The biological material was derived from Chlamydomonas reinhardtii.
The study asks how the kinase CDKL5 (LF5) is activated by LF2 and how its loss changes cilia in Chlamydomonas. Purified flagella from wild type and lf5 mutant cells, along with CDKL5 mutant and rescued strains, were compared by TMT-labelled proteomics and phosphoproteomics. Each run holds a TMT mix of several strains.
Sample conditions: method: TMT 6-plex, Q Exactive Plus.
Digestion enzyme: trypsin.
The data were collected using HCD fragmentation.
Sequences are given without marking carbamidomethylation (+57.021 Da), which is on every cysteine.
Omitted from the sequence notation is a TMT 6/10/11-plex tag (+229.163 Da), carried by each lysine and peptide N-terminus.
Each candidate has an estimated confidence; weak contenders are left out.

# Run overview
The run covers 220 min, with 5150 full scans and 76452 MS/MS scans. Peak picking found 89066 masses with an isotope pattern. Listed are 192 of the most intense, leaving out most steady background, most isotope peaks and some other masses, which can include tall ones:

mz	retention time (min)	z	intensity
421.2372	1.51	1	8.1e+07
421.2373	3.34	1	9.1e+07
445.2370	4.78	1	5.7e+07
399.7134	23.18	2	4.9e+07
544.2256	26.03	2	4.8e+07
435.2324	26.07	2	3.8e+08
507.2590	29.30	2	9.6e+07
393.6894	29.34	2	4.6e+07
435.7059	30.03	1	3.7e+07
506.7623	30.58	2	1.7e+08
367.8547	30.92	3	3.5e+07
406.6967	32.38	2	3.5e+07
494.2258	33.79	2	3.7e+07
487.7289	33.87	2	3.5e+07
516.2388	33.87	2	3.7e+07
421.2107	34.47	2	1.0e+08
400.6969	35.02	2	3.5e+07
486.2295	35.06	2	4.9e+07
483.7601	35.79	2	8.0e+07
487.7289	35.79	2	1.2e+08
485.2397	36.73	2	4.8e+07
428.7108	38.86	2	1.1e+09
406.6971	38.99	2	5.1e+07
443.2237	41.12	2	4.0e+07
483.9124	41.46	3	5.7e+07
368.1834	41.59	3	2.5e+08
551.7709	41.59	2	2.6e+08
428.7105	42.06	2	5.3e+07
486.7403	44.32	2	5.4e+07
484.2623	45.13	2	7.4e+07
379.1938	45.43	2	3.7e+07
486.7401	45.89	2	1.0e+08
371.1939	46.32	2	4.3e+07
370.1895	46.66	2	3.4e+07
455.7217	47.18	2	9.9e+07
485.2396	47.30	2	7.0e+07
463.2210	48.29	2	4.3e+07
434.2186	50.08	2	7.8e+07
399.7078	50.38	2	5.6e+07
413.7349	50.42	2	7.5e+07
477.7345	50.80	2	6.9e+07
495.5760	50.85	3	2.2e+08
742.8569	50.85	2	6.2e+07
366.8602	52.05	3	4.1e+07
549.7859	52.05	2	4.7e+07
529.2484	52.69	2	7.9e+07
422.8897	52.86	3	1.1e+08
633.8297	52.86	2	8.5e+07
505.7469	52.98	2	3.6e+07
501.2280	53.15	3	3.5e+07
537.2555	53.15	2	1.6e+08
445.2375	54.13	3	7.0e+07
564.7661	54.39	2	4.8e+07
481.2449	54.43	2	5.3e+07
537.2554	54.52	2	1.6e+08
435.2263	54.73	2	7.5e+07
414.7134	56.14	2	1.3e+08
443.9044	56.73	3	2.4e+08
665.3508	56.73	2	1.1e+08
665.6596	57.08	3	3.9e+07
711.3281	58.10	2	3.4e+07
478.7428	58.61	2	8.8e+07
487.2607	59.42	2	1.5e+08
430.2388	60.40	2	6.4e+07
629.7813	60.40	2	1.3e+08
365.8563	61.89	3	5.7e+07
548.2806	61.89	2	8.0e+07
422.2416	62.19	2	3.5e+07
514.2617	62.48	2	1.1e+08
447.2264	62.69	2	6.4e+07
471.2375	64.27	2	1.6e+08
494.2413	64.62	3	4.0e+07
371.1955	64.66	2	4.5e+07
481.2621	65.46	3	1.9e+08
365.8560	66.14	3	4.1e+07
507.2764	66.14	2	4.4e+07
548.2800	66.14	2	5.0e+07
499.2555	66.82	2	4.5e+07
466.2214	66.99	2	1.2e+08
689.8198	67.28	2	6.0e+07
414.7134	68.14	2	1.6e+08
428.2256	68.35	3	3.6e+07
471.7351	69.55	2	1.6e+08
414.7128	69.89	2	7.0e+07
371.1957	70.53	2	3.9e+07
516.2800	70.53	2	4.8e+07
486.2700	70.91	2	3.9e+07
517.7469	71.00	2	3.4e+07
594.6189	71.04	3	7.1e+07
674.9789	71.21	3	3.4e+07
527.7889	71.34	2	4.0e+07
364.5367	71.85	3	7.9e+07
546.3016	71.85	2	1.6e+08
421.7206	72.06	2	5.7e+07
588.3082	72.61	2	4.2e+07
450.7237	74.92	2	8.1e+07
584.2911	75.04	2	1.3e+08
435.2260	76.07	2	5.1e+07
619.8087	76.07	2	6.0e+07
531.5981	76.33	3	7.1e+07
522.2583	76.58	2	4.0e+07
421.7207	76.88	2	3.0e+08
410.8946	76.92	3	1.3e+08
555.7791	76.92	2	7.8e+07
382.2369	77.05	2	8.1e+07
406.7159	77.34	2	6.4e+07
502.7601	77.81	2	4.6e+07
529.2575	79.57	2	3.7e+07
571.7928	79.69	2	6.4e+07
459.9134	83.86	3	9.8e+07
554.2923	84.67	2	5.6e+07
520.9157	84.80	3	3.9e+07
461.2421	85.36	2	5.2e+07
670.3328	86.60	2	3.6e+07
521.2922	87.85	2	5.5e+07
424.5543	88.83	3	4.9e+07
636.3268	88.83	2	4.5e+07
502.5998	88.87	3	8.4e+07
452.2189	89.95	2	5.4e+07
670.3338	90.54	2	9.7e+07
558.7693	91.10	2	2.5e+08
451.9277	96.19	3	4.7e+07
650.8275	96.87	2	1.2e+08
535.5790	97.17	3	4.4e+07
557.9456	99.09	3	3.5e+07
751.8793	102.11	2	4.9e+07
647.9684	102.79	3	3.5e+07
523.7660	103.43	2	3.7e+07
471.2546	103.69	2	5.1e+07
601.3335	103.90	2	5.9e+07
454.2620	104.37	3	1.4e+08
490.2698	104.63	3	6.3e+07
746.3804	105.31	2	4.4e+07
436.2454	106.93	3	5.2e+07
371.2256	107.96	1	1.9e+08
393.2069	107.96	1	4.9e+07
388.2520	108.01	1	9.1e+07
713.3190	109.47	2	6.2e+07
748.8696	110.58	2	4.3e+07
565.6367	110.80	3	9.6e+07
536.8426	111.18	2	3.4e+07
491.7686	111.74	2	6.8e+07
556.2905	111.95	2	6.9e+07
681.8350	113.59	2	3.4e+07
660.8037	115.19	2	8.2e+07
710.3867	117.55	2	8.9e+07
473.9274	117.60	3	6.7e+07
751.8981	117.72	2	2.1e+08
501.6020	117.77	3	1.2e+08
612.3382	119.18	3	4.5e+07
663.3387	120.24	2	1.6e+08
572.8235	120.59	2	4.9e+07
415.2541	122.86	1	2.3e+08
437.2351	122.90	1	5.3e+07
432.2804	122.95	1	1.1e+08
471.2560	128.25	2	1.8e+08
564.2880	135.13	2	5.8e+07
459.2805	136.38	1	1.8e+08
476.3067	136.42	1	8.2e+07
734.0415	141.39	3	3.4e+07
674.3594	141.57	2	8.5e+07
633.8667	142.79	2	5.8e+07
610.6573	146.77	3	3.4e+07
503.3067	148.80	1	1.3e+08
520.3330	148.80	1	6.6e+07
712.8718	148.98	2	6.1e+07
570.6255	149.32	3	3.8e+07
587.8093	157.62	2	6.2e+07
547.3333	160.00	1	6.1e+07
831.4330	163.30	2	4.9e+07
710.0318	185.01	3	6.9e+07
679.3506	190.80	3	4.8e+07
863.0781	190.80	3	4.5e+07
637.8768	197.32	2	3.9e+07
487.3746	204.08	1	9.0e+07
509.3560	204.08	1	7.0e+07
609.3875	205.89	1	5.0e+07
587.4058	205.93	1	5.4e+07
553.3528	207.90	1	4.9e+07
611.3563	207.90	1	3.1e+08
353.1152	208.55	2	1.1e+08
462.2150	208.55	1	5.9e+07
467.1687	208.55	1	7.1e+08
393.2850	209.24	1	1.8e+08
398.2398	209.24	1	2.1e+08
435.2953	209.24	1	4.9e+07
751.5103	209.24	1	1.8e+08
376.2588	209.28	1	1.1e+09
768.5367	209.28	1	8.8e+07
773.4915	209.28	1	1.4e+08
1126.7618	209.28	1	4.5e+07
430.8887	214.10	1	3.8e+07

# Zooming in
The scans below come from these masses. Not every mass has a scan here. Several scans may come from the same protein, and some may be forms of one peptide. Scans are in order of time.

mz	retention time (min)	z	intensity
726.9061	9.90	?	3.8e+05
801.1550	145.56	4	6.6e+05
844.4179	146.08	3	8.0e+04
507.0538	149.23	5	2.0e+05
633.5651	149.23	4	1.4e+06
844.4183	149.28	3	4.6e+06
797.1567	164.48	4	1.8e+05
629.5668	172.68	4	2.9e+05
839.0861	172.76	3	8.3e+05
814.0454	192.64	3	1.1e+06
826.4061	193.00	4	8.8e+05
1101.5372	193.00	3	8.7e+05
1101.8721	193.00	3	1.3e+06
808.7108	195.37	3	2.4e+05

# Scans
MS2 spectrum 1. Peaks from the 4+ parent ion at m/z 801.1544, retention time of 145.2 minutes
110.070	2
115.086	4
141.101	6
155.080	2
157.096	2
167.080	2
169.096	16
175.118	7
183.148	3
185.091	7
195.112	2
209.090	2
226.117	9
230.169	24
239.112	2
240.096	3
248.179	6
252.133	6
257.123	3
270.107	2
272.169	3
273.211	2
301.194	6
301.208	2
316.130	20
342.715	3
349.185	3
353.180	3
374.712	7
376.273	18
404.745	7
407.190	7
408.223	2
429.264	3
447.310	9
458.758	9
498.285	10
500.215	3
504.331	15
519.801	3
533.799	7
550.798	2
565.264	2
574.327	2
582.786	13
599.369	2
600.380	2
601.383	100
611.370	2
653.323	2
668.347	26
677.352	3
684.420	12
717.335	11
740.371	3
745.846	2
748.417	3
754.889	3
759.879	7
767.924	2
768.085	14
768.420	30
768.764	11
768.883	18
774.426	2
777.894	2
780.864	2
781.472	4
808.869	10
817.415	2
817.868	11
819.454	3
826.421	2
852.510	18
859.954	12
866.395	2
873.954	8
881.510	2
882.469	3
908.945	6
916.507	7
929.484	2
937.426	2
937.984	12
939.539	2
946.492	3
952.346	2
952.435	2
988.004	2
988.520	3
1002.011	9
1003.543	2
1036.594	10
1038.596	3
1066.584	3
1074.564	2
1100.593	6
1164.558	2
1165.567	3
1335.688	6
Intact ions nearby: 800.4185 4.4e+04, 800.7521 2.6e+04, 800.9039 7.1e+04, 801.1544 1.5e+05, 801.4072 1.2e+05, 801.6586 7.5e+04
Marked peaks: y1 (376.273) | y2 (447.310) | y3 (504.331) | y4 (601.383) | y4++ (301.194) | y5 (748.417) | y5++ (374.712) | y6 (819.454) | y7 (916.507) | y7++ (458.758) | y8 (1003.543) | y9 (1100.593) | y9++ (550.798) | b1 (301.208) | b2 (429.264) | b8 (1164.558) | b8++ (582.786) | b11++ (717.335) | b12++ (745.846) | b14++ (817.868) | b15++ (866.395) | y5-CH4SO (684.420) | y5-CH4SO++ (342.715) | y7-CH4SO (852.510) | y8-CH4SO (939.539) | y9-CH4SO (1036.594) | b3-H3PO4 (498.285) | b4-H3PO4 (611.370) | b6-H3PO4 (881.510) | b8-H3PO4 (1066.584) | b8-H3PO4++ (533.799) | b11-H3PO4 (1335.688) | b11-H3PO4++ (668.347) | b13-H3PO4++ (740.371) | b14-H3PO4++ (768.883) | b14-H2O++ (808.869) | b15-H3PO4++ (817.415) | b16-H3PO4++ (873.954) | b17-H3PO4++ (937.984) | b18-H3PO4++ (1002.011) | a1 (273.211) | int PA-CO (141.101) | int PG (155.080) | int PS-CO (157.096) | int PS-H2O (167.080) | int PA (169.096) | int PS (185.091) | int QP (226.117) | int QQ (257.123) | int PGD (270.107) | int PAM(+15.99) (316.130) | int PSPA (353.180) | int PSPAM(+15.99) (500.215) | whole tag (230.169) | b8 isotope (1165.567)
Peptide call: AQS(+79.97)INRGQPGDGSGPLQQPSPAM(+15.99)PGAK via the M+1 peak
Probability correct: 99%
Source protein: cGMP-dependent protein kinase (CPKG1, Q695H0)

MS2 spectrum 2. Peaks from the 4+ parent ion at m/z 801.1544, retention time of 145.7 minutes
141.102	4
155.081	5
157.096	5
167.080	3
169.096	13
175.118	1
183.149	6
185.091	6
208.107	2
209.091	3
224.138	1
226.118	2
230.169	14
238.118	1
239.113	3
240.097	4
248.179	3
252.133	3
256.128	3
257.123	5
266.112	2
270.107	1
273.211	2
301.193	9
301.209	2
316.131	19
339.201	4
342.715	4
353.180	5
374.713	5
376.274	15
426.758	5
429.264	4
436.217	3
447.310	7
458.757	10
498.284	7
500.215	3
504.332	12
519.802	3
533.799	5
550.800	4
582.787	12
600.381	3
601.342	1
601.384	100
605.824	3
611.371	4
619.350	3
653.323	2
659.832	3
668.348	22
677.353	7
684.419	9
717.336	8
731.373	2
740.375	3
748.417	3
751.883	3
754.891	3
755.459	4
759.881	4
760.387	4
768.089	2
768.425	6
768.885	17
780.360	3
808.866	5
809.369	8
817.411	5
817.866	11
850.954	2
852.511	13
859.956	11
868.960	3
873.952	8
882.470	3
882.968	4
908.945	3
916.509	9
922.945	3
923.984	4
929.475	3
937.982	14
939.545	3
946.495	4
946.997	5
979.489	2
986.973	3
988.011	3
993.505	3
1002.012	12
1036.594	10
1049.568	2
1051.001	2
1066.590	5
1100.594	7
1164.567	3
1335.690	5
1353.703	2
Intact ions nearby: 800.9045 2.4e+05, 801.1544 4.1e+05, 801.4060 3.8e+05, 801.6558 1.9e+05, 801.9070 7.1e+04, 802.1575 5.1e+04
Marked peaks: y1 (376.274) | y2 (447.310) | y3 (504.332) | y4 (601.384) | y4++ (301.193) | y5 (748.417) | y5++ (374.713) | y7 (916.509) | y7++ (458.757) | y9 (1100.594) | y9++ (550.800) | b1 (301.209) | b2 (429.264) | b6 (979.489) | b8 (1164.567) | b8++ (582.787) | b11++ (717.336) | b16++ (922.945) | b17++ (986.973) | b18++ (1051.001) | y5-CH4SO (684.419) | y5-CH4SO++ (342.715) | y6-CH4SO (755.459) | y7-CH4SO (852.511) | y7-CH4SO++ (426.758) | y8-CH4SO (939.545) | y9-CH4SO (1036.594) | y10-H2O++ (605.824) | b3-H3PO4 (498.284) | b4-H3PO4 (611.371) | b8-H3PO4 (1066.590) | b8-H3PO4++ (533.799) | b11-H3PO4 (1335.690) | b11-H3PO4++ (668.348) | b13-H3PO4++ (740.375) | b13-H2O++ (780.360) | b14-H3PO4++ (768.885) | b14-H2O++ (808.866) | b15-H3PO4++ (817.411) | b16-H3PO4++ (873.952) | b17-H3PO4++ (937.982) | b18-H3PO4++ (1002.012) | a1 (273.211) | int PA-CO (141.102) | int PG (155.081) | int PS-CO (157.096) | int PS-H2O (167.080) | int PA (169.096) | int PS (185.091) | int QP (226.118) | int SPA-H2O (238.118) | int SPA (256.128) | int QQ (257.123) | int PGD (270.107) | int PAM(+15.99) (316.131) | int PLQ (339.201) | int PSPA (353.180) | int PSPAM(+15.99) (500.215) | whole tag (230.169) | b14-H2O++ isotope (809.369)
Peptide call: AQS(+79.97)INRGQPGDGSGPLQQPSPAM(+15.99)PGAK via the M+1 peak
Probability correct: 99%
Source protein: cGMP-dependent protein kinase (CPKG1, Q695H0)

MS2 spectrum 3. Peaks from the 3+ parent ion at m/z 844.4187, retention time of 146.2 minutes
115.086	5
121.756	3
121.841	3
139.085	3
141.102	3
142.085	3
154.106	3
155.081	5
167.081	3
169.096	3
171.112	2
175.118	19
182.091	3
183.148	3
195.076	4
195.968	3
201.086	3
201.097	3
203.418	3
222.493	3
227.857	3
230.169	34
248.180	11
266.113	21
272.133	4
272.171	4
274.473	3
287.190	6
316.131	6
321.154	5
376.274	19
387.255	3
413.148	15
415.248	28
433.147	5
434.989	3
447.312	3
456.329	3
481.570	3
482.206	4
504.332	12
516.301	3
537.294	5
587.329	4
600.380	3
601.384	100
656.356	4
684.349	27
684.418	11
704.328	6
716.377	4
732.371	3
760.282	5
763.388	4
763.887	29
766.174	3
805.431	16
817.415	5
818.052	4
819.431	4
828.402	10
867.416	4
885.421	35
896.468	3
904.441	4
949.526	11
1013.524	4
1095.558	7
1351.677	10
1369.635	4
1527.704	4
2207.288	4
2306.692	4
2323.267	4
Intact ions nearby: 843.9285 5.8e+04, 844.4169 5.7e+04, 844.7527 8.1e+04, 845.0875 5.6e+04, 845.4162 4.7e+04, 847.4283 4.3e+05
Marked peaks: y1 (376.274) | y2 (447.312) | y3 (504.332) | y4 (601.384) | b1 (287.190) | b2 (415.248) | b5 (684.349) | b7 (828.402) | b8 (885.421) | b10 (1095.558) | b12 (1351.677) | y5-CH4SO (684.418) | b8-H2O (867.416) | a2 (387.255) | a5 (656.356) | int PA-CO (141.102) | int PG (155.081) | int PA (169.096) | int PAM(+15.99) (316.131) | int PS(+79.97)PA (433.147) | whole tag (230.169)
Peptide call: GQPGDGSGPLQQPS(+79.97)PAM(+15.99)PGAK
Probability correct: 99%
Source protein: cGMP-dependent protein kinase (CPKG1, Q695H0)

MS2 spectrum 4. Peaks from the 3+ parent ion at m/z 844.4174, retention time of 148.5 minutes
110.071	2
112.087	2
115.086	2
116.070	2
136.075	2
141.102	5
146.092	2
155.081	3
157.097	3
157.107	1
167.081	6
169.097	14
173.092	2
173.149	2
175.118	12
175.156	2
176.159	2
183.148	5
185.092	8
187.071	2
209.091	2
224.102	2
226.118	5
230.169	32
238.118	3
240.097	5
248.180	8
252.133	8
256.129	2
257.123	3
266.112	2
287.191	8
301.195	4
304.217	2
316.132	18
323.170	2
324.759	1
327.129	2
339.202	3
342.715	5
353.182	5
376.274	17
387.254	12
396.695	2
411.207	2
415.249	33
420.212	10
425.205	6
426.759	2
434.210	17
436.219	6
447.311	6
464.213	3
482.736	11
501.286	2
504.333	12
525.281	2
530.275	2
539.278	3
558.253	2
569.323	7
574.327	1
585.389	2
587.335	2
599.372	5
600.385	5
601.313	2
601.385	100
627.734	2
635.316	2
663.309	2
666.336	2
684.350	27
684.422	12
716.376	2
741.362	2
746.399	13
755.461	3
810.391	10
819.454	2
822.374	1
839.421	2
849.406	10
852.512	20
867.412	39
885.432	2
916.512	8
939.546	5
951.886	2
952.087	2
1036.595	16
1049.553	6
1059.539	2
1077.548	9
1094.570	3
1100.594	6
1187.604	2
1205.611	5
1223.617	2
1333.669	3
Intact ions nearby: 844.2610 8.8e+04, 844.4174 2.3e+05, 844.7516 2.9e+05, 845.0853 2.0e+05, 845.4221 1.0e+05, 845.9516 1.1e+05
The same precursor as scan 3, but 2 min later. A modification may sit on another residue here, which would move the fragments between the two sites. Recurring here: that scan's b1, b2, b5, y1, y2, y3 and y4.
Marked peaks: y1 (376.274) | y2 (447.311) | y3 (504.333) | y4 (601.385) | y4++ (301.195) | y6 (819.454) | y7 (916.512) | y9 (1100.594) | b1 (287.191) | b2 (415.249) | b4 (569.323) | b5 (684.350) | y5-CH4SO (684.422) | y6-CH4SO (755.461) | y7-CH4SO (852.512) | y8-CH4SO (939.546) | y9-CH4SO (1036.595) | b5-H2O (666.336) | b7-H3PO4 (810.391) | b8-H3PO4 (867.412) | b10-H3PO4 (1077.548) | b11-H3PO4 (1205.611) | b12-H3PO4 (1333.669) | a2 (387.254) | int PA-CO (141.102) | int PG (155.081) | int PS-CO (157.097) | int PS-H2O (167.081) | int PA (169.097) | int PS (185.092) | int QP (226.118) | int SPA-H2O (238.118) | int SPA (256.129) | int QQ (257.123) | int PAM(+15.99) (316.132) | int PGDG (327.129) | int PLQ (339.202) | int PSPA (353.182) | whole tag (230.169)
Peptide call: GQPGDGS(+79.97)GPLQQPSPAM(+15.99)PGAK
Probability correct: 99%
Source protein: cGMP-dependent protein kinase (CPKG1, Q695H0)

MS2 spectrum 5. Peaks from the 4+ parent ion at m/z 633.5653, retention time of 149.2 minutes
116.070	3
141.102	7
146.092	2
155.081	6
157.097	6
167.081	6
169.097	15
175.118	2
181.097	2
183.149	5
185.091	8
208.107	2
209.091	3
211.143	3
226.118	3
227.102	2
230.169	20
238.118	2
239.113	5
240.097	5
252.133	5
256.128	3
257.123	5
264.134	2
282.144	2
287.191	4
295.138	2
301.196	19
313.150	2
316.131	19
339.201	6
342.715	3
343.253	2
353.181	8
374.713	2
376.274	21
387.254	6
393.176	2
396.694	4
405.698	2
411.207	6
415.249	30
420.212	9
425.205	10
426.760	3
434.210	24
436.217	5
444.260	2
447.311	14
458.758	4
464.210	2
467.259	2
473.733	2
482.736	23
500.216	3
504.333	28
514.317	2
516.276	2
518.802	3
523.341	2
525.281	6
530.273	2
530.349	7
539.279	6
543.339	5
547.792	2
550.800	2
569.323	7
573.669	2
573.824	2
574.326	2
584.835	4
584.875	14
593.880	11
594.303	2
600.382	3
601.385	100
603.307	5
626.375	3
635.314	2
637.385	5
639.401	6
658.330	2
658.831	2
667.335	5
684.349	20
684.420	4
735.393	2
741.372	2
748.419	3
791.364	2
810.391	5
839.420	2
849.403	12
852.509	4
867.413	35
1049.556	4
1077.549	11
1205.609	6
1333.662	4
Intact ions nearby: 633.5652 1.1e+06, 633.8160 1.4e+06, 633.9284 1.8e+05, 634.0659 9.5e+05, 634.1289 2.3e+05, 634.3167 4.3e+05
The same neutral mass as scan 4, in a different charge state. Shared peaks include that scan's b2, b4, b5, y1, y2, y3, y4 and y4++.
Marked peaks: y1 (376.274) | y2 (447.311) | y3 (504.333) | y4 (601.385) | y4++ (301.196) | y5 (748.419) | y5++ (374.713) | y7++ (458.758) | y9++ (550.800) | y12++ (735.393) | b1 (287.191) | b2 (415.249) | b4 (569.323) | b5 (684.349) | b6 (741.372) | y5-CH4SO (684.420) | y5-CH4SO++ (342.715) | y7-CH4SO (852.509) | y7-CH4SO++ (426.760) | y9-CH4SO++ (518.802) | b7-H3PO4 (810.391) | b8-H3PO4 (867.413) | b10-H3PO4 (1077.549) | b11-H3PO4 (1205.609) | b12-H3PO4 (1333.662) | a2 (387.254) | int PA-CO (141.102) | int PG (155.081) | int PS-CO (157.097) | int PS-H2O (167.081) | int PA (169.097) | int PL-CO (183.149) | int PS (185.091) | int PL (211.143) | int QP (226.118) | int SPA-H2O (238.118) | int SPA (256.128) | int QQ (257.123) | int PSP-H2O (264.134) | int PSP (282.144) | int QPS-H2O (295.138) | int QPS (313.150) | int PAM(+15.99) (316.131) | int PLQ (339.201) | int PSPA (353.181) | int PLQQ (467.259) | int PSPAM(+15.99) (500.216) | whole tag (230.169)
Peptide call: GQPGDGS(+79.97)GPLQQPSPAM(+15.99)PGAK
Probability correct: 99%
Source protein: cGMP-dependent protein kinase (CPKG1, Q695H0)

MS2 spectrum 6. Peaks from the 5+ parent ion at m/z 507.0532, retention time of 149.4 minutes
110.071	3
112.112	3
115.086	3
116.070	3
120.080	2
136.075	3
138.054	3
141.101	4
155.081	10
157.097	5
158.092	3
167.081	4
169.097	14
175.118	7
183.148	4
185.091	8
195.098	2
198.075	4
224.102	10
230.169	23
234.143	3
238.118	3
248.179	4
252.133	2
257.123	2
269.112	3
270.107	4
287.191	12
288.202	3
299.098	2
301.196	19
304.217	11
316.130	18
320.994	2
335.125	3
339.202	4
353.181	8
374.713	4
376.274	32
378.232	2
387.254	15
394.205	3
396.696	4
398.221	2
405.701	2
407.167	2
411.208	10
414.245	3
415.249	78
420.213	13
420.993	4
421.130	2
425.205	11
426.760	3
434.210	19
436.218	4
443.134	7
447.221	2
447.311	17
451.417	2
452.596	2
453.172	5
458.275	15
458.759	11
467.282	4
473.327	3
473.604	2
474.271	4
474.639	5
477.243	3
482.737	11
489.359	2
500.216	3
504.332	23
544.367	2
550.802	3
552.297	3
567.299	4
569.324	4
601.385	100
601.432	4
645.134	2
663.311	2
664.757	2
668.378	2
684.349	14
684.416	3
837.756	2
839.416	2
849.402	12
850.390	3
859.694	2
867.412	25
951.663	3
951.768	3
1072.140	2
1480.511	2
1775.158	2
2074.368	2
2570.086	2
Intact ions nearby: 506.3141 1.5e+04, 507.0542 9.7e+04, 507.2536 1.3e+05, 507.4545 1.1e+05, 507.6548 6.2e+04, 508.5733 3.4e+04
The same neutral mass as scan 4, at another charge. The peaks in common include that scan's b2, b4, b5, y1, y2, y3, y4 and y4++.
Marked peaks: y1 (376.274) | y2 (447.311) | y3 (504.332) | y4 (601.385) | y4++ (301.196) | y5++ (374.713) | y7++ (458.759) | y9++ (550.802) | b1 (287.191) | b2 (415.249) | b4 (569.324) | b5 (684.349) | y7-CH4SO++ (426.760) | b2-NH3 (398.221) | b4-NH3 (552.297) | b8-H3PO4 (867.412) | a2 (387.254) | int PA-CO (141.101) | int PG (155.081) | int PS-CO (157.097) | int PS-H2O (167.081) | int PA (169.097) | int PS (185.091) | int QQ (257.123) | int PGD (270.107) | int PAM(+15.99) (316.130) | int PLQ (339.202) | int PSPA (353.181) | int PSPAM(+15.99) (500.216) | whole tag (230.169)
Peptide call: GQPGDGS(+79.97)GPLQQPSPAM(+15.99)PGAK
Probability correct: 99%
Source protein: cGMP-dependent protein kinase (CPKG1, Q695H0)

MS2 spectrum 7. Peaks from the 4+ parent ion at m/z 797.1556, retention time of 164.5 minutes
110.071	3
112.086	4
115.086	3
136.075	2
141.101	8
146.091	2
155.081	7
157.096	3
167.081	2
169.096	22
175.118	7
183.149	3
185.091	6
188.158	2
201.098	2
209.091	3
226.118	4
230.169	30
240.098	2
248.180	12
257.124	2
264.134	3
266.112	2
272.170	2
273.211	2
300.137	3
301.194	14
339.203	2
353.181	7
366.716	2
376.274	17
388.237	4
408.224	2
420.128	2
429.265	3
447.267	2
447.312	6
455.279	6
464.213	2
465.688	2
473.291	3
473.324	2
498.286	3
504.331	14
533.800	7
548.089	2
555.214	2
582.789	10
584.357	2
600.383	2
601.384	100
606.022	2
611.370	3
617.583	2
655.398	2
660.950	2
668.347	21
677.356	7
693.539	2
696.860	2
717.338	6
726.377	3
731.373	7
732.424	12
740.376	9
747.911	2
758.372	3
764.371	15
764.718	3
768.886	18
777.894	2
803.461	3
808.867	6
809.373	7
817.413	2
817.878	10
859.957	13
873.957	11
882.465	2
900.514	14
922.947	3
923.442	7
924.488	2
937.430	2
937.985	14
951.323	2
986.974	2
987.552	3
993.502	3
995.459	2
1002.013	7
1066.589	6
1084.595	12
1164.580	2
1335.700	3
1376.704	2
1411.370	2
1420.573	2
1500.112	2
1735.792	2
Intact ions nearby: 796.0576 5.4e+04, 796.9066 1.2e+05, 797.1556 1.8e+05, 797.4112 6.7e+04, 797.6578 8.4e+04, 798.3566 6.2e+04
Marked peaks: y1 (376.274) | y2 (447.312) | y3 (504.331) | y4 (601.384) | y4++ (301.194) | y5 (732.424) | y5++ (366.716) | y6 (803.461) | y7 (900.514) | y8 (987.552) | y9 (1084.595) | b2 (429.265) | b8 (1164.580) | b8++ (582.789) | b11++ (717.338) | b14++ (817.878) | b16++ (922.947) | b17++ (986.974) | y4-NH3 (584.357) | b3-H3PO4 (498.286) | b4-H3PO4 (611.370) | b8-H3PO4 (1066.589) | b8-H3PO4++ (533.800) | b11-H3PO4 (1335.700) | b11-H3PO4++ (668.347) | b12-H3PO4++ (696.860) | b13-H3PO4++ (740.376) | b14-H3PO4++ (768.886) | b14-H2O++ (808.867) | b15-H3PO4++ (817.413) | b16-H3PO4++ (873.957) | b17-H3PO4++ (937.985) | b18-H3PO4++ (1002.013) | a1 (273.211) | int PA-CO (141.101) | int PG (155.081) | int PS-CO (157.096) | int PS-H2O (167.081) | int PA (169.096) | int PS (185.091) | int QP (226.118) | int QQ (257.124) | int PAM (300.137) | int PLQ (339.203) | int PSPA (353.181) | imm R-NH3 (112.086) | whole tag (230.169) | b14-H2O++ isotope (809.373) | b16++ isotope (923.442)
Peptide call: AQS(+79.97)INRGQPGDGSGPLQQPSPAMPGAK via the M+1 peak
Probability correct: 99%
Source protein: cGMP-dependent protein kinase (CPKG1, Q695H0)

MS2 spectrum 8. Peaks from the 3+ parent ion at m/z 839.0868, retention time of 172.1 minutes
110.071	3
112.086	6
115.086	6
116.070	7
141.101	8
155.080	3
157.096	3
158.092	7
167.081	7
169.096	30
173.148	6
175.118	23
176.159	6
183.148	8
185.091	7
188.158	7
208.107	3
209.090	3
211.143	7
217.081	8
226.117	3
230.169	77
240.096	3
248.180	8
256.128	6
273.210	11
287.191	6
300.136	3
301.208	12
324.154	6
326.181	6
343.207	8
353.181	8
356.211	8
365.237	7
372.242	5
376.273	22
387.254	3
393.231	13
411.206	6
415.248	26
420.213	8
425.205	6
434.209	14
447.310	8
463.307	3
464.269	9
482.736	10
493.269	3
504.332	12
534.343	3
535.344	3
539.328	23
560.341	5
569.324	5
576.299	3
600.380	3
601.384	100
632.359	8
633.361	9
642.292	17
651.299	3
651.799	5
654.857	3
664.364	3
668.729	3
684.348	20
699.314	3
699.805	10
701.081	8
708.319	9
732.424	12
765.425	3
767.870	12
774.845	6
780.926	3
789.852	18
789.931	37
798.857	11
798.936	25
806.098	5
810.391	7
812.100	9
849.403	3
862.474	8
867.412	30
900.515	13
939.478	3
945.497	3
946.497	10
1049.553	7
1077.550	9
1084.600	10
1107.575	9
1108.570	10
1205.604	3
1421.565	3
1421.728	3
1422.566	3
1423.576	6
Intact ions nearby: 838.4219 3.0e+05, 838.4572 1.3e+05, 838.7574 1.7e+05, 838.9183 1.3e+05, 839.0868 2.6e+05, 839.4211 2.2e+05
Relative to scan 6, the neutral mass is about 15.99 Da lighter. The peaks in common include scan 6's b1, b2, b4, b5, y1, y2, y3 and y4.
Marked peaks: y1 (376.273) | y2 (447.310) | y3 (504.332) | y4 (601.384) | y5 (732.424) | y7 (900.515) | y9 (1084.600) | b1 (287.191) | b2 (415.248) | b4 (569.324) | b5 (684.348) | b7-H3PO4 (810.391) | b8-H3PO4 (867.412) | b10-H3PO4 (1077.550) | b11-H3PO4 (1205.604) | a2 (387.254) | int PGA (226.117) | int SPA (256.128) | int PAM (300.136) | int PSPA (353.181) | whole tag (230.169)
Peptide call: GQPGDGS(+79.97)GPLQQPSPAMPGAK
Probability correct: 99%
Source protein: cGMP-dependent protein kinase (CPKG1, Q695H0)

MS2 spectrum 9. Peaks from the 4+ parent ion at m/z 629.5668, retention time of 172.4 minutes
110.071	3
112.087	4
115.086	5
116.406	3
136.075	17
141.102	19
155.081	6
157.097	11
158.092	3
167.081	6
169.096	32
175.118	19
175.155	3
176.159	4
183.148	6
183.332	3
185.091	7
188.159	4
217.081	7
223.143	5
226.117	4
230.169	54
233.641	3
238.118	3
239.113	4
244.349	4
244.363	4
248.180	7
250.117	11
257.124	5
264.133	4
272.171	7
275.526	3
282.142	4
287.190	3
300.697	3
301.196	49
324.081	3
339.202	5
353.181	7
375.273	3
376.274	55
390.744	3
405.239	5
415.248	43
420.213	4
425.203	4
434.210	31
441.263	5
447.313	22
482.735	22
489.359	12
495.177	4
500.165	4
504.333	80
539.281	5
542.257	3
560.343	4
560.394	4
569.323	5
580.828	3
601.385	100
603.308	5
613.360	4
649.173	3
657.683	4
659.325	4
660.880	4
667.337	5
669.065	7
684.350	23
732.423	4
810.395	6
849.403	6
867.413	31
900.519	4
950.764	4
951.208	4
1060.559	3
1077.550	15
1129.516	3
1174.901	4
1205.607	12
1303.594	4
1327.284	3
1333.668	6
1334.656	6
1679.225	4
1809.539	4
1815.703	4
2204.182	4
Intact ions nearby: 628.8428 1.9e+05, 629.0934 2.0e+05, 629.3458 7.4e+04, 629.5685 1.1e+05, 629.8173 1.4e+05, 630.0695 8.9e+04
Same neutral mass as scan 8, at another charge and at about the same time. The peaks in common include that scan's b4, b5, y1, y2, y3, y4, y5 and y7.
Marked peaks: y1 (376.274) | y2 (447.313) | y3 (504.333) | y4 (601.385) | y4++ (301.196) | y5 (732.423) | y7 (900.519) | b1 (287.190) | b2 (415.248) | b4 (569.323) | b5 (684.350) | b11 (1303.594) | b7-H3PO4 (810.395) | b8-H3PO4 (867.413) | b10-H3PO4 (1077.550) | b11-H3PO4 (1205.607) | b12-H3PO4 (1333.668) | int PA-CO (141.102) | int PG (155.081) | int PS-CO (157.097) | int PS-H2O (167.081) | int PA (169.096) | int PS (185.091) | int QP (226.117) | int QQ (257.124) | int PSP-H2O (264.133) | int PSP (282.142) | int PLQ (339.202) | int PSPA (353.181) | whole tag (230.169)
Peptide call: GQPGDGS(+79.97)GPLQQPSPAMPGAK
Probability correct: 99%
Source protein: cGMP-dependent protein kinase (CPKG1, Q695H0)

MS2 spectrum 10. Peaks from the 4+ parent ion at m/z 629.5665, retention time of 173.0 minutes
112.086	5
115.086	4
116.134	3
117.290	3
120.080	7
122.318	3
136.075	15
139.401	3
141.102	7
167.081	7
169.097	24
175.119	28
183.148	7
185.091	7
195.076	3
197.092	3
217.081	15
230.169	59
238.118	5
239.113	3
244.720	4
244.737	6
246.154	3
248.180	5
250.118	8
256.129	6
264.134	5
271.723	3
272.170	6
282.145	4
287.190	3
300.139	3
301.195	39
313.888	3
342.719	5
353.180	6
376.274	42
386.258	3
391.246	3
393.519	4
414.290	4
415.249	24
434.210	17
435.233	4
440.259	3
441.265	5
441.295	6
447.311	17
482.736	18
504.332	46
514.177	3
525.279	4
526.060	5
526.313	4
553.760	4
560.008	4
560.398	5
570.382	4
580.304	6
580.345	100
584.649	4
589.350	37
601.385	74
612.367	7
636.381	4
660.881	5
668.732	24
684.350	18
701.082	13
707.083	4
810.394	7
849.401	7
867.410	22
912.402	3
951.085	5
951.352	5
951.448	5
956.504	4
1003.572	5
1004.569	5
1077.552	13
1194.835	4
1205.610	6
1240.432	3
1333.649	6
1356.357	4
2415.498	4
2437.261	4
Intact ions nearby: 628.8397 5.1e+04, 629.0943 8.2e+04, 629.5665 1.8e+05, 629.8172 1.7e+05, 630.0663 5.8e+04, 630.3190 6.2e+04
Same precursor as scan 9. The peaks in common include that scan's b1, b2, b5, y1, y2, y3, y4 and y4++.
Marked peaks: y1 (376.274) | y2 (447.311) | y3 (504.332) | y4 (601.385) | y4++ (301.195) | b1 (287.190) | b2 (415.249) | b5 (684.350) | b7-H3PO4 (810.394) | b8-H3PO4 (867.410) | b10-H3PO4 (1077.552) | b11-H3PO4 (1205.610) | int SPA-H2O (238.118) | int SPA (256.129) | int PSP-H2O (264.134) | int PSP (282.145) | int PAM (300.139) | int PSPA (353.180) | whole tag (230.169)
Peptide call: GQPGDGS(+79.97)GPLQQPSPAMPGAK
Probability correct: 99%
Source protein: cGMP-dependent protein kinase (CPKG1, Q695H0)

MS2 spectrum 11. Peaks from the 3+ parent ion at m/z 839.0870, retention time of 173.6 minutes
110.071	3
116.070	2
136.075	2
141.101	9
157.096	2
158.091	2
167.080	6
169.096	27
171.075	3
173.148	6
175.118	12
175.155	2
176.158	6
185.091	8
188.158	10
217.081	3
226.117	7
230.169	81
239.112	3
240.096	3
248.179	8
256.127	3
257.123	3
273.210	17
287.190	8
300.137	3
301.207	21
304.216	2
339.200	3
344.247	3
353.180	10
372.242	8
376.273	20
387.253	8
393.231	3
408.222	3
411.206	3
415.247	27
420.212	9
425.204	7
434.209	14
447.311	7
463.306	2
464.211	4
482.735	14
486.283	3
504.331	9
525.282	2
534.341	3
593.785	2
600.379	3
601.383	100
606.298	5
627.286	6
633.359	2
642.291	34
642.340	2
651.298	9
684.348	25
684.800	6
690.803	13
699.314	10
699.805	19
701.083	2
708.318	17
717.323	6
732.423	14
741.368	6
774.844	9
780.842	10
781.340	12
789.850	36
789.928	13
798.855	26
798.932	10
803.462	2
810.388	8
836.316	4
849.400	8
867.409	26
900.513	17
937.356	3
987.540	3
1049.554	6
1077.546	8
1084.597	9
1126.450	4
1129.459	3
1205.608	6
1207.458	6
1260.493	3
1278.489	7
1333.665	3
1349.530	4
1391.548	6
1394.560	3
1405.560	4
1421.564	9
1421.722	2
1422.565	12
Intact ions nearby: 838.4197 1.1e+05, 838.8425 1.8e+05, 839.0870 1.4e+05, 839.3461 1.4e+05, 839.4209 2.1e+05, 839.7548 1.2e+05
Same precursor as scan 8. Recurring here: scan 8's b5, y1, y2, y3, y4, y5, y7 and y9.
Marked peaks: y1 (376.273) | y2 (447.311) | y3 (504.331) | y4 (601.383) | y5 (732.423) | y6 (803.462) | y7 (900.513) | y8 (987.540) | y9 (1084.597) | b1 (287.190) | b2 (415.247) | b5 (684.348) | b6 (741.368) | b7-H3PO4 (810.388) | b8-H3PO4 (867.409) | b10-H3PO4 (1077.546) | b11-H3PO4 (1205.608) | b12-H3PO4 (1333.665) | a2 (387.253) | int PGA (226.117) | int SPA (256.127) | int PAM (300.137) | int PLQ (339.200) | int PSPA (353.180) | whole tag (230.169)
Peptide call: GQPGDGS(+79.97)GPLQQPSPAMPGAK
Probability correct: 99%
Source protein: cGMP-dependent protein kinase (CPKG1, Q695H0)

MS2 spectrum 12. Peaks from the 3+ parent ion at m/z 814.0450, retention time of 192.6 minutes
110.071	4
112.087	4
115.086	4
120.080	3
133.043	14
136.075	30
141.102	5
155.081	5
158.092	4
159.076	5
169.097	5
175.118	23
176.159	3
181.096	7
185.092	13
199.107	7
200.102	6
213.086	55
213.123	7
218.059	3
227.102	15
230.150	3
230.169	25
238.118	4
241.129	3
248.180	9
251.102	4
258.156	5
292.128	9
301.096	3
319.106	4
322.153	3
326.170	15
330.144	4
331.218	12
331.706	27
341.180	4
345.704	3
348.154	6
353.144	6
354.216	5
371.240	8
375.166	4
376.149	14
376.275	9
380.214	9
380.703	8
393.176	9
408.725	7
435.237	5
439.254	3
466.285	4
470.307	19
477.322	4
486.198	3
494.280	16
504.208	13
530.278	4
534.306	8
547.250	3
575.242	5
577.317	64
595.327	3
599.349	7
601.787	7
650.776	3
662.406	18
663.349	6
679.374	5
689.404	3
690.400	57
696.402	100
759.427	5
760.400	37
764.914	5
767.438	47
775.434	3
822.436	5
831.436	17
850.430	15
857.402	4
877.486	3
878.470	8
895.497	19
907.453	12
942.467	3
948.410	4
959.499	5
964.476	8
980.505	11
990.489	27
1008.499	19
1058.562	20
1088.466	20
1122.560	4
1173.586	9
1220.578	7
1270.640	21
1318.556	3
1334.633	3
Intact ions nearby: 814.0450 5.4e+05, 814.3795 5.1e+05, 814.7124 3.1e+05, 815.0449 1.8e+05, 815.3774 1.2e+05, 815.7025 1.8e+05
Marked peaks: y1 (175.118) | y2 (322.153) | y3 (435.237) | y4 (534.306) | y5 (663.349) | y6 (760.400) | y6++ (380.703) | y7 (831.436) | y8 (959.499) | y9 (1122.560) | y11 (1334.633) | b1 (331.218) | b2 (494.280) | b5 (948.410) | b9 (1318.556) | y1-NH3 (158.092) | y2-CH4SO (258.156) | y3-CH4SO (371.240) | y4-CH4SO (470.307) | y5-CH4SO (599.349) | y6-CH4SO (696.402) | y7-CH4SO (767.438) | y8-CH4SO (895.497) | y8-NH3 (942.467) | y9-CH4SO (1058.562) | y10-CH4SO (1173.586) | y11-CH4SO (1270.640) | b3-H3PO4 (577.317) | b4-H3PO4 (690.400) | b5-H3PO4 (850.430) | b6-H3PO4 (907.453) | b7-H3PO4 (1008.499) | b7-H2O (1088.466) | b9-H3PO4 (1220.578) | a2 (466.285) | int CGT-H2O (301.096) | int CGT (319.106) | int PEV (326.170) | int PDY (376.149) | int PEVI (439.254) | int PDYQ (504.208) | int PDYQA (575.242) | imm R-NH3 (112.087) | imm C(cam) (133.043) | imm Y (136.075) | whole tag (230.169)
Peptide call: TYT(+79.97)ICGTPDYQAPEVIM(+15.99)R
Probability correct: 99%
Source protein: cGMP-dependent protein kinase (CPKG1, Q695H0)

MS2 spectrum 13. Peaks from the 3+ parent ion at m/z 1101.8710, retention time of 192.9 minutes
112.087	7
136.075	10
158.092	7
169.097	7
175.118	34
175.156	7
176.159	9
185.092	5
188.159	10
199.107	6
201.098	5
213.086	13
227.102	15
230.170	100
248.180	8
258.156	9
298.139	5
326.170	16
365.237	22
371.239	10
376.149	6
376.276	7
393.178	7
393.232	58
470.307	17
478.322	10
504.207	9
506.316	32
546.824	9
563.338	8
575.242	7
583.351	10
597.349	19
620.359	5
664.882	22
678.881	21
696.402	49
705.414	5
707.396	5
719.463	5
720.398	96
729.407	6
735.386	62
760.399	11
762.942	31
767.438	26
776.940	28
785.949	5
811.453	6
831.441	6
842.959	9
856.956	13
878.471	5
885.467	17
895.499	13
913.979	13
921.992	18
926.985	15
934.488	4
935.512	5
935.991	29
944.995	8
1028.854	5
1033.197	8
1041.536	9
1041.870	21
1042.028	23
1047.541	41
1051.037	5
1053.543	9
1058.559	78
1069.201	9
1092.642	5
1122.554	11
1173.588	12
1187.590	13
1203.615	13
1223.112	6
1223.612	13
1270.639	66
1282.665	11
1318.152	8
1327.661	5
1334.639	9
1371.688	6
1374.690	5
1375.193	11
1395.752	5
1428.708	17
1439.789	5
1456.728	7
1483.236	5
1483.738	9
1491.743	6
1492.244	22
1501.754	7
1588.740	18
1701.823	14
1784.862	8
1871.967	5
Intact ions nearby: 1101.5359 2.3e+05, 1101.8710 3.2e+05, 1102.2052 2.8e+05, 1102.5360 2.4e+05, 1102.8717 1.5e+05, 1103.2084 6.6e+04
Marked peaks: y1 (175.118) | y6 (760.399) | y7 (831.441) | y9 (1122.554) | y11 (1334.639) | b1 (393.232) | b2 (506.316) | b3 (563.338) | b4 (620.359) | b5 (735.386) | b6 (1092.642) | b6++ (546.824) | b7++ (597.349) | b8++ (678.881) | y1-NH3 (158.092) | y2-CH4SO (258.156) | y3-CH4SO (371.239) | y4-CH4SO (470.307) | y6-CH4SO (696.402) | y7-CH4SO (767.438) | y8-CH4SO (895.499) | y9-CH4SO (1058.559) | y10-CH4SO (1173.588) | y11-CH4SO (1270.639) | y12-CH4SO (1371.688) | y13-CH4SO (1428.708) | y14-CH4SO (1588.740) | y15-CH4SO (1701.823) | b9-H3PO4 (1439.789) | b9-H3PO4++ (720.398) | b10-H3PO4++ (776.940) | b11-H3PO4++ (856.956) | b12-H3PO4++ (885.467) | b13-H3PO4++ (935.991) | b15-H3PO4++ (1042.028) | b17-H3PO4++ (1187.590) | b18-H3PO4++ (1223.112) | a1 (365.237) | a2 (478.322) | a5 (707.396) | int APE (298.139) | int PEV (326.170) | int PDY (376.149) | int PDYQ (504.207) | int PDYQA (575.242) | imm R-NH3 (112.087) | imm Y (136.075) | whole tag (230.170) | b18-H3PO4++ isotope (1223.612)
Peptide call: YIGGDKTYT(+79.97)ICGTPDYQAPEVIM(+15.99)R via the M+1 peak
Probability correct: 95%
Source protein: cGMP-dependent protein kinase (CPKG1, Q695H0)

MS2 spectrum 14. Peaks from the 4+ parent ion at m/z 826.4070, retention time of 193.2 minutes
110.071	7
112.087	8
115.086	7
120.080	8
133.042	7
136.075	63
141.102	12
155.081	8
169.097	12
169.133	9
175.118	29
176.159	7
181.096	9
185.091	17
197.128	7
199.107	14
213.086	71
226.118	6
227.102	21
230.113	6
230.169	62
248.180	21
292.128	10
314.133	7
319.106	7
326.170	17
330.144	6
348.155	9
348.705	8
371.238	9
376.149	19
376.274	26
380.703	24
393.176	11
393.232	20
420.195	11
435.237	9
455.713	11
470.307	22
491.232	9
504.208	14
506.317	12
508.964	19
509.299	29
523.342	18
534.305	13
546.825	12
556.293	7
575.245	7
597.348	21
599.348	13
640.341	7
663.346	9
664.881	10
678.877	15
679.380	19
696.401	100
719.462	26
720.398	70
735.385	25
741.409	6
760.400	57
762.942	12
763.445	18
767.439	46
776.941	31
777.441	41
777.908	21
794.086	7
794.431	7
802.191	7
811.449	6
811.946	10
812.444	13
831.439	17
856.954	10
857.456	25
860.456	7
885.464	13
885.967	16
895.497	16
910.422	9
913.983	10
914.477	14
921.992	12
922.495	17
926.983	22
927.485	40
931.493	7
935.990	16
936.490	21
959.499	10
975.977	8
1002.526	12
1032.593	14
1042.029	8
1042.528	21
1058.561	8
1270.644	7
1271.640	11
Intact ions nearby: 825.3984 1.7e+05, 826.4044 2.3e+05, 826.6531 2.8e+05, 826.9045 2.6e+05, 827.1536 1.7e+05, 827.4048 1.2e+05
Against scan 12, the neutral mass is about 862.49 Da heavier. The peaks in common include scan 12's y1, y3, y4, y5, y6, y6++, y7 and y8.
Marked peaks: y1 (175.118) | y3 (435.237) | y4 (534.305) | y5 (663.346) | y6 (760.400) | y6++ (380.703) | y7 (831.439) | y8 (959.499) | b1 (393.232) | b2 (506.317) | b5 (735.385) | b6++ (546.825) | b7++ (597.348) | b8++ (678.877) | y3-CH4SO (371.238) | y4-CH4SO (470.307) | y5-CH4SO (599.348) | y6-CH4SO (696.401) | y6-CH4SO++ (348.705) | y7-CH4SO (767.439) | y8-CH4SO (895.497) | y9-CH4SO (1058.561) | y11-CH4SO (1270.644) | b9-H3PO4++ (720.398) | b10-H3PO4++ (776.941) | b11-H3PO4++ (856.954) | b12-H3PO4++ (885.464) | b13-H3PO4++ (935.990) | b13-H2O++ (975.977) | b15-H3PO4++ (1042.029) | b19-H3PO4++ (1271.640) | int TPD (314.133) | int CGT (319.106) | int PEV (326.170) | int PDY (376.149) | int PDYQ (504.208) | int PDYQA (575.245) | imm R-NH3 (112.087) | imm C(cam) (133.042) | imm Y (136.075) | whole tag (230.169) | b8++ isotope (679.380) | b10-H3PO4++ isotope (777.441) | b12-H3PO4++ isotope (885.967) | b13-H3PO4++ isotope (936.490)
Peptide call: YIGGDKTYT(+79.97)ICGTPDYQAPEVIM(+15.99)R
Probability correct: 95%
Source protein: cGMP-dependent protein kinase (CPKG1, Q695H0)

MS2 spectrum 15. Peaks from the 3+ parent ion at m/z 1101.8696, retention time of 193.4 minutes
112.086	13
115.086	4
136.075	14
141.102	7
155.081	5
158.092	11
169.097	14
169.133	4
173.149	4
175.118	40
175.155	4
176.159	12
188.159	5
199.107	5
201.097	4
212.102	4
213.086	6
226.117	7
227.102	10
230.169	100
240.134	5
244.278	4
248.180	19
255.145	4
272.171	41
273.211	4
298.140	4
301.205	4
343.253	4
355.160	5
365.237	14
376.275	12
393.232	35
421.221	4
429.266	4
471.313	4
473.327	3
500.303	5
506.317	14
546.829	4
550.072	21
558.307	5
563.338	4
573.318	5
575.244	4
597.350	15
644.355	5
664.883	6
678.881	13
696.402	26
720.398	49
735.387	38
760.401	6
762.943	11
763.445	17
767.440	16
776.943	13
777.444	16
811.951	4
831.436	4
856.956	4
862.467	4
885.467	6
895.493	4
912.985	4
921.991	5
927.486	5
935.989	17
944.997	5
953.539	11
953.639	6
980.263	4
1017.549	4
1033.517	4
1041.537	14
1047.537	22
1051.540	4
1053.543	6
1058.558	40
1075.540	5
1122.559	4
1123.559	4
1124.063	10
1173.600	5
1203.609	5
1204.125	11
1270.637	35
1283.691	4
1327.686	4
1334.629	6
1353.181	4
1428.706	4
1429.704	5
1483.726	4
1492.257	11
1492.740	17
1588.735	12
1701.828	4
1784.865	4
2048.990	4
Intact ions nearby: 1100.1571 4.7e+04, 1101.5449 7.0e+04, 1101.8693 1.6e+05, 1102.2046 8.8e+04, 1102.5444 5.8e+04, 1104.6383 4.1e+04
Marked peaks: y1 (175.118) | y6 (760.401) | y7 (831.436) | y9 (1122.559) | y11 (1334.629) | b1 (393.232) | b2 (506.317) | b3 (563.338) | b5 (735.387) | b6++ (546.829) | b7++ (597.350) | b8++ (678.881) | y1-NH3 (158.092) | y6-CH4SO (696.402) | y7-CH4SO (767.440) | y8-CH4SO (895.493) | y9-CH4SO (1058.558) | y11-CH4SO (1270.637) | y13-CH4SO (1428.706) | y14-CH4SO (1588.735) | y15-CH4SO (1701.828) | b9-H3PO4++ (720.398) | b10-H3PO4++ (776.943) | b11-H3PO4++ (856.956) | b12-H3PO4++ (885.467) | b13-H3PO4++ (935.989) | b14-NH3 (2048.990) | b16-H3PO4++ (1123.559) | a1 (365.237) | int APE (298.140) | int PDYQA (575.244) | imm R-NH3 (112.086) | imm Y (136.075) | whole tag (230.169) | b10-H3PO4++ isotope (777.444) | b16-H3PO4++ isotope (1124.063) | y13-CH4SO isotope (1429.704)
Peptide call: YIGGDKTYT(+79.97)ICGTPDYQAPEVIM(+15.99)R via the M+1 peak
Probability correct: 98%
Source protein: cGMP-dependent protein kinase (CPKG1, Q695H0)

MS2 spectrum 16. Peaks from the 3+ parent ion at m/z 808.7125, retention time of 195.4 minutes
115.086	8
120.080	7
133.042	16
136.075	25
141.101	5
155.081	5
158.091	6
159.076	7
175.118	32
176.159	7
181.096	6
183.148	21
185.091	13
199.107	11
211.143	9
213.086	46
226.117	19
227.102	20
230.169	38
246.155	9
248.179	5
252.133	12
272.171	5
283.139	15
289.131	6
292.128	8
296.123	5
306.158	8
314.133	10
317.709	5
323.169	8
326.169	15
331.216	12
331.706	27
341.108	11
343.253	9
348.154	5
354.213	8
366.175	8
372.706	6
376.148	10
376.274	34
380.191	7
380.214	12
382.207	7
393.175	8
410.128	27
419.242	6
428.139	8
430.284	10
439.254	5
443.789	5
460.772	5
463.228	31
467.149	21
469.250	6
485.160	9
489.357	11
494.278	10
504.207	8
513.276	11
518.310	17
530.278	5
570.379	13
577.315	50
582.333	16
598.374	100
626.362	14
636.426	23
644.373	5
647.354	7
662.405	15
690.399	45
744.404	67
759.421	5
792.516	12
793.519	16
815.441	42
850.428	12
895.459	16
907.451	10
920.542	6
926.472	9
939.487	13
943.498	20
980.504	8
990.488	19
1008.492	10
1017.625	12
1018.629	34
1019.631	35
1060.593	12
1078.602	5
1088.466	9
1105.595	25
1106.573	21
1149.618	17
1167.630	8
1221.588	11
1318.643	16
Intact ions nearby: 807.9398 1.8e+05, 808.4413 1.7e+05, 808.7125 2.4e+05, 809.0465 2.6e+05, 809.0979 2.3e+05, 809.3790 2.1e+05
Compared with scan 12, the neutral mass is about 16.00 Da lighter. The peaks in common include that scan's b1, b2 and y1. Moved by the same mass: that scan's y2 to 306.158, y3 to 419.242, y4 to 518.310, y5 to 647.354, y6 to 744.404.
Marked peaks: y1 (175.118) | y2 (306.158) | y3 (419.242) | y4 (518.310) | y5 (647.354) | y6 (744.404) | y6++ (372.706) | y7 (815.441) | y8 (943.498) | y10 (1221.588) | y11 (1318.643) | b1 (331.216) | b2 (494.278) | y1-NH3 (158.091) | y2-NH3 (289.131) | y8-NH3 (926.472) | b3-H3PO4 (577.315) | b4-H3PO4 (690.399) | b5-H3PO4 (850.428) | b6-H3PO4 (907.451) | b7-H3PO4 (1008.492) | b7-H2O (1088.466) | int TPD-H2O (296.123) | int TPD (314.133) | int PEV (326.169) | int PDY (376.148) | int PEVI (439.254) | int PDYQ (504.207) | imm C(cam) (133.042) | imm Y (136.075) | whole tag (230.169)
Peptide call: TYT(+79.97)ICGTPDYQAPEVIMR
Probability correct: 98%
Source protein: cGMP-dependent protein kinase (CPKG1, Q695H0)

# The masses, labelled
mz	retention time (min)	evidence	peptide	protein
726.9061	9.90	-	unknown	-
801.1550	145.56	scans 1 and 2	AQS(+79.97)INRGQPGDGSGPLQQPSPAM(+15.99)PGAK via the M+1 peak	CPKG1
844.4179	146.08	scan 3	GQPGDGSGPLQQPS(+79.97)PAM(+15.99)PGAK	CPKG1
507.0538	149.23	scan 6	GQPGDGS(+79.97)GPLQQPSPAM(+15.99)PGAK	CPKG1
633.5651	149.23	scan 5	GQPGDGS(+79.97)GPLQQPSPAM(+15.99)PGAK	CPKG1
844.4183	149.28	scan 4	GQPGDGS(+79.97)GPLQQPSPAM(+15.99)PGAK	CPKG1
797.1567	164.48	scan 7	AQS(+79.97)INRGQPGDGSGPLQQPSPAMPGAK via the M+1 peak	CPKG1
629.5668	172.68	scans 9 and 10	GQPGDGS(+79.97)GPLQQPSPAMPGAK	CPKG1
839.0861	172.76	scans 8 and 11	GQPGDGS(+79.97)GPLQQPSPAMPGAK	CPKG1
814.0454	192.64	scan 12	TYT(+79.97)ICGTPDYQAPEVIM(+15.99)R	CPKG1
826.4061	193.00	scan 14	YIGGDKTYT(+79.97)ICGTPDYQAPEVIM(+15.99)R	CPKG1
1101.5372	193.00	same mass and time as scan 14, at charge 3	YIGGDKTYT(+79.97)ICGTPDYQAPEVIM(+15.99)R	CPKG1
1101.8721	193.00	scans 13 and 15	YIGGDKTYT(+79.97)ICGTPDYQAPEVIM(+15.99)R via the M+1 peak	CPKG1
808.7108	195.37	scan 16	TYT(+79.97)ICGTPDYQAPEVIMR	CPKG1

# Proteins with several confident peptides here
- Scans 1, 2, 3, 4, 5, 6, 7, 8, 9, 10, 11, 12, 13, 14, 15 and 16: 4 peptides of cGMP-dependent protein kinase (CPKG1, Q695H0). These scans cover residues 59-85 and 851-874 of its 1027 residues.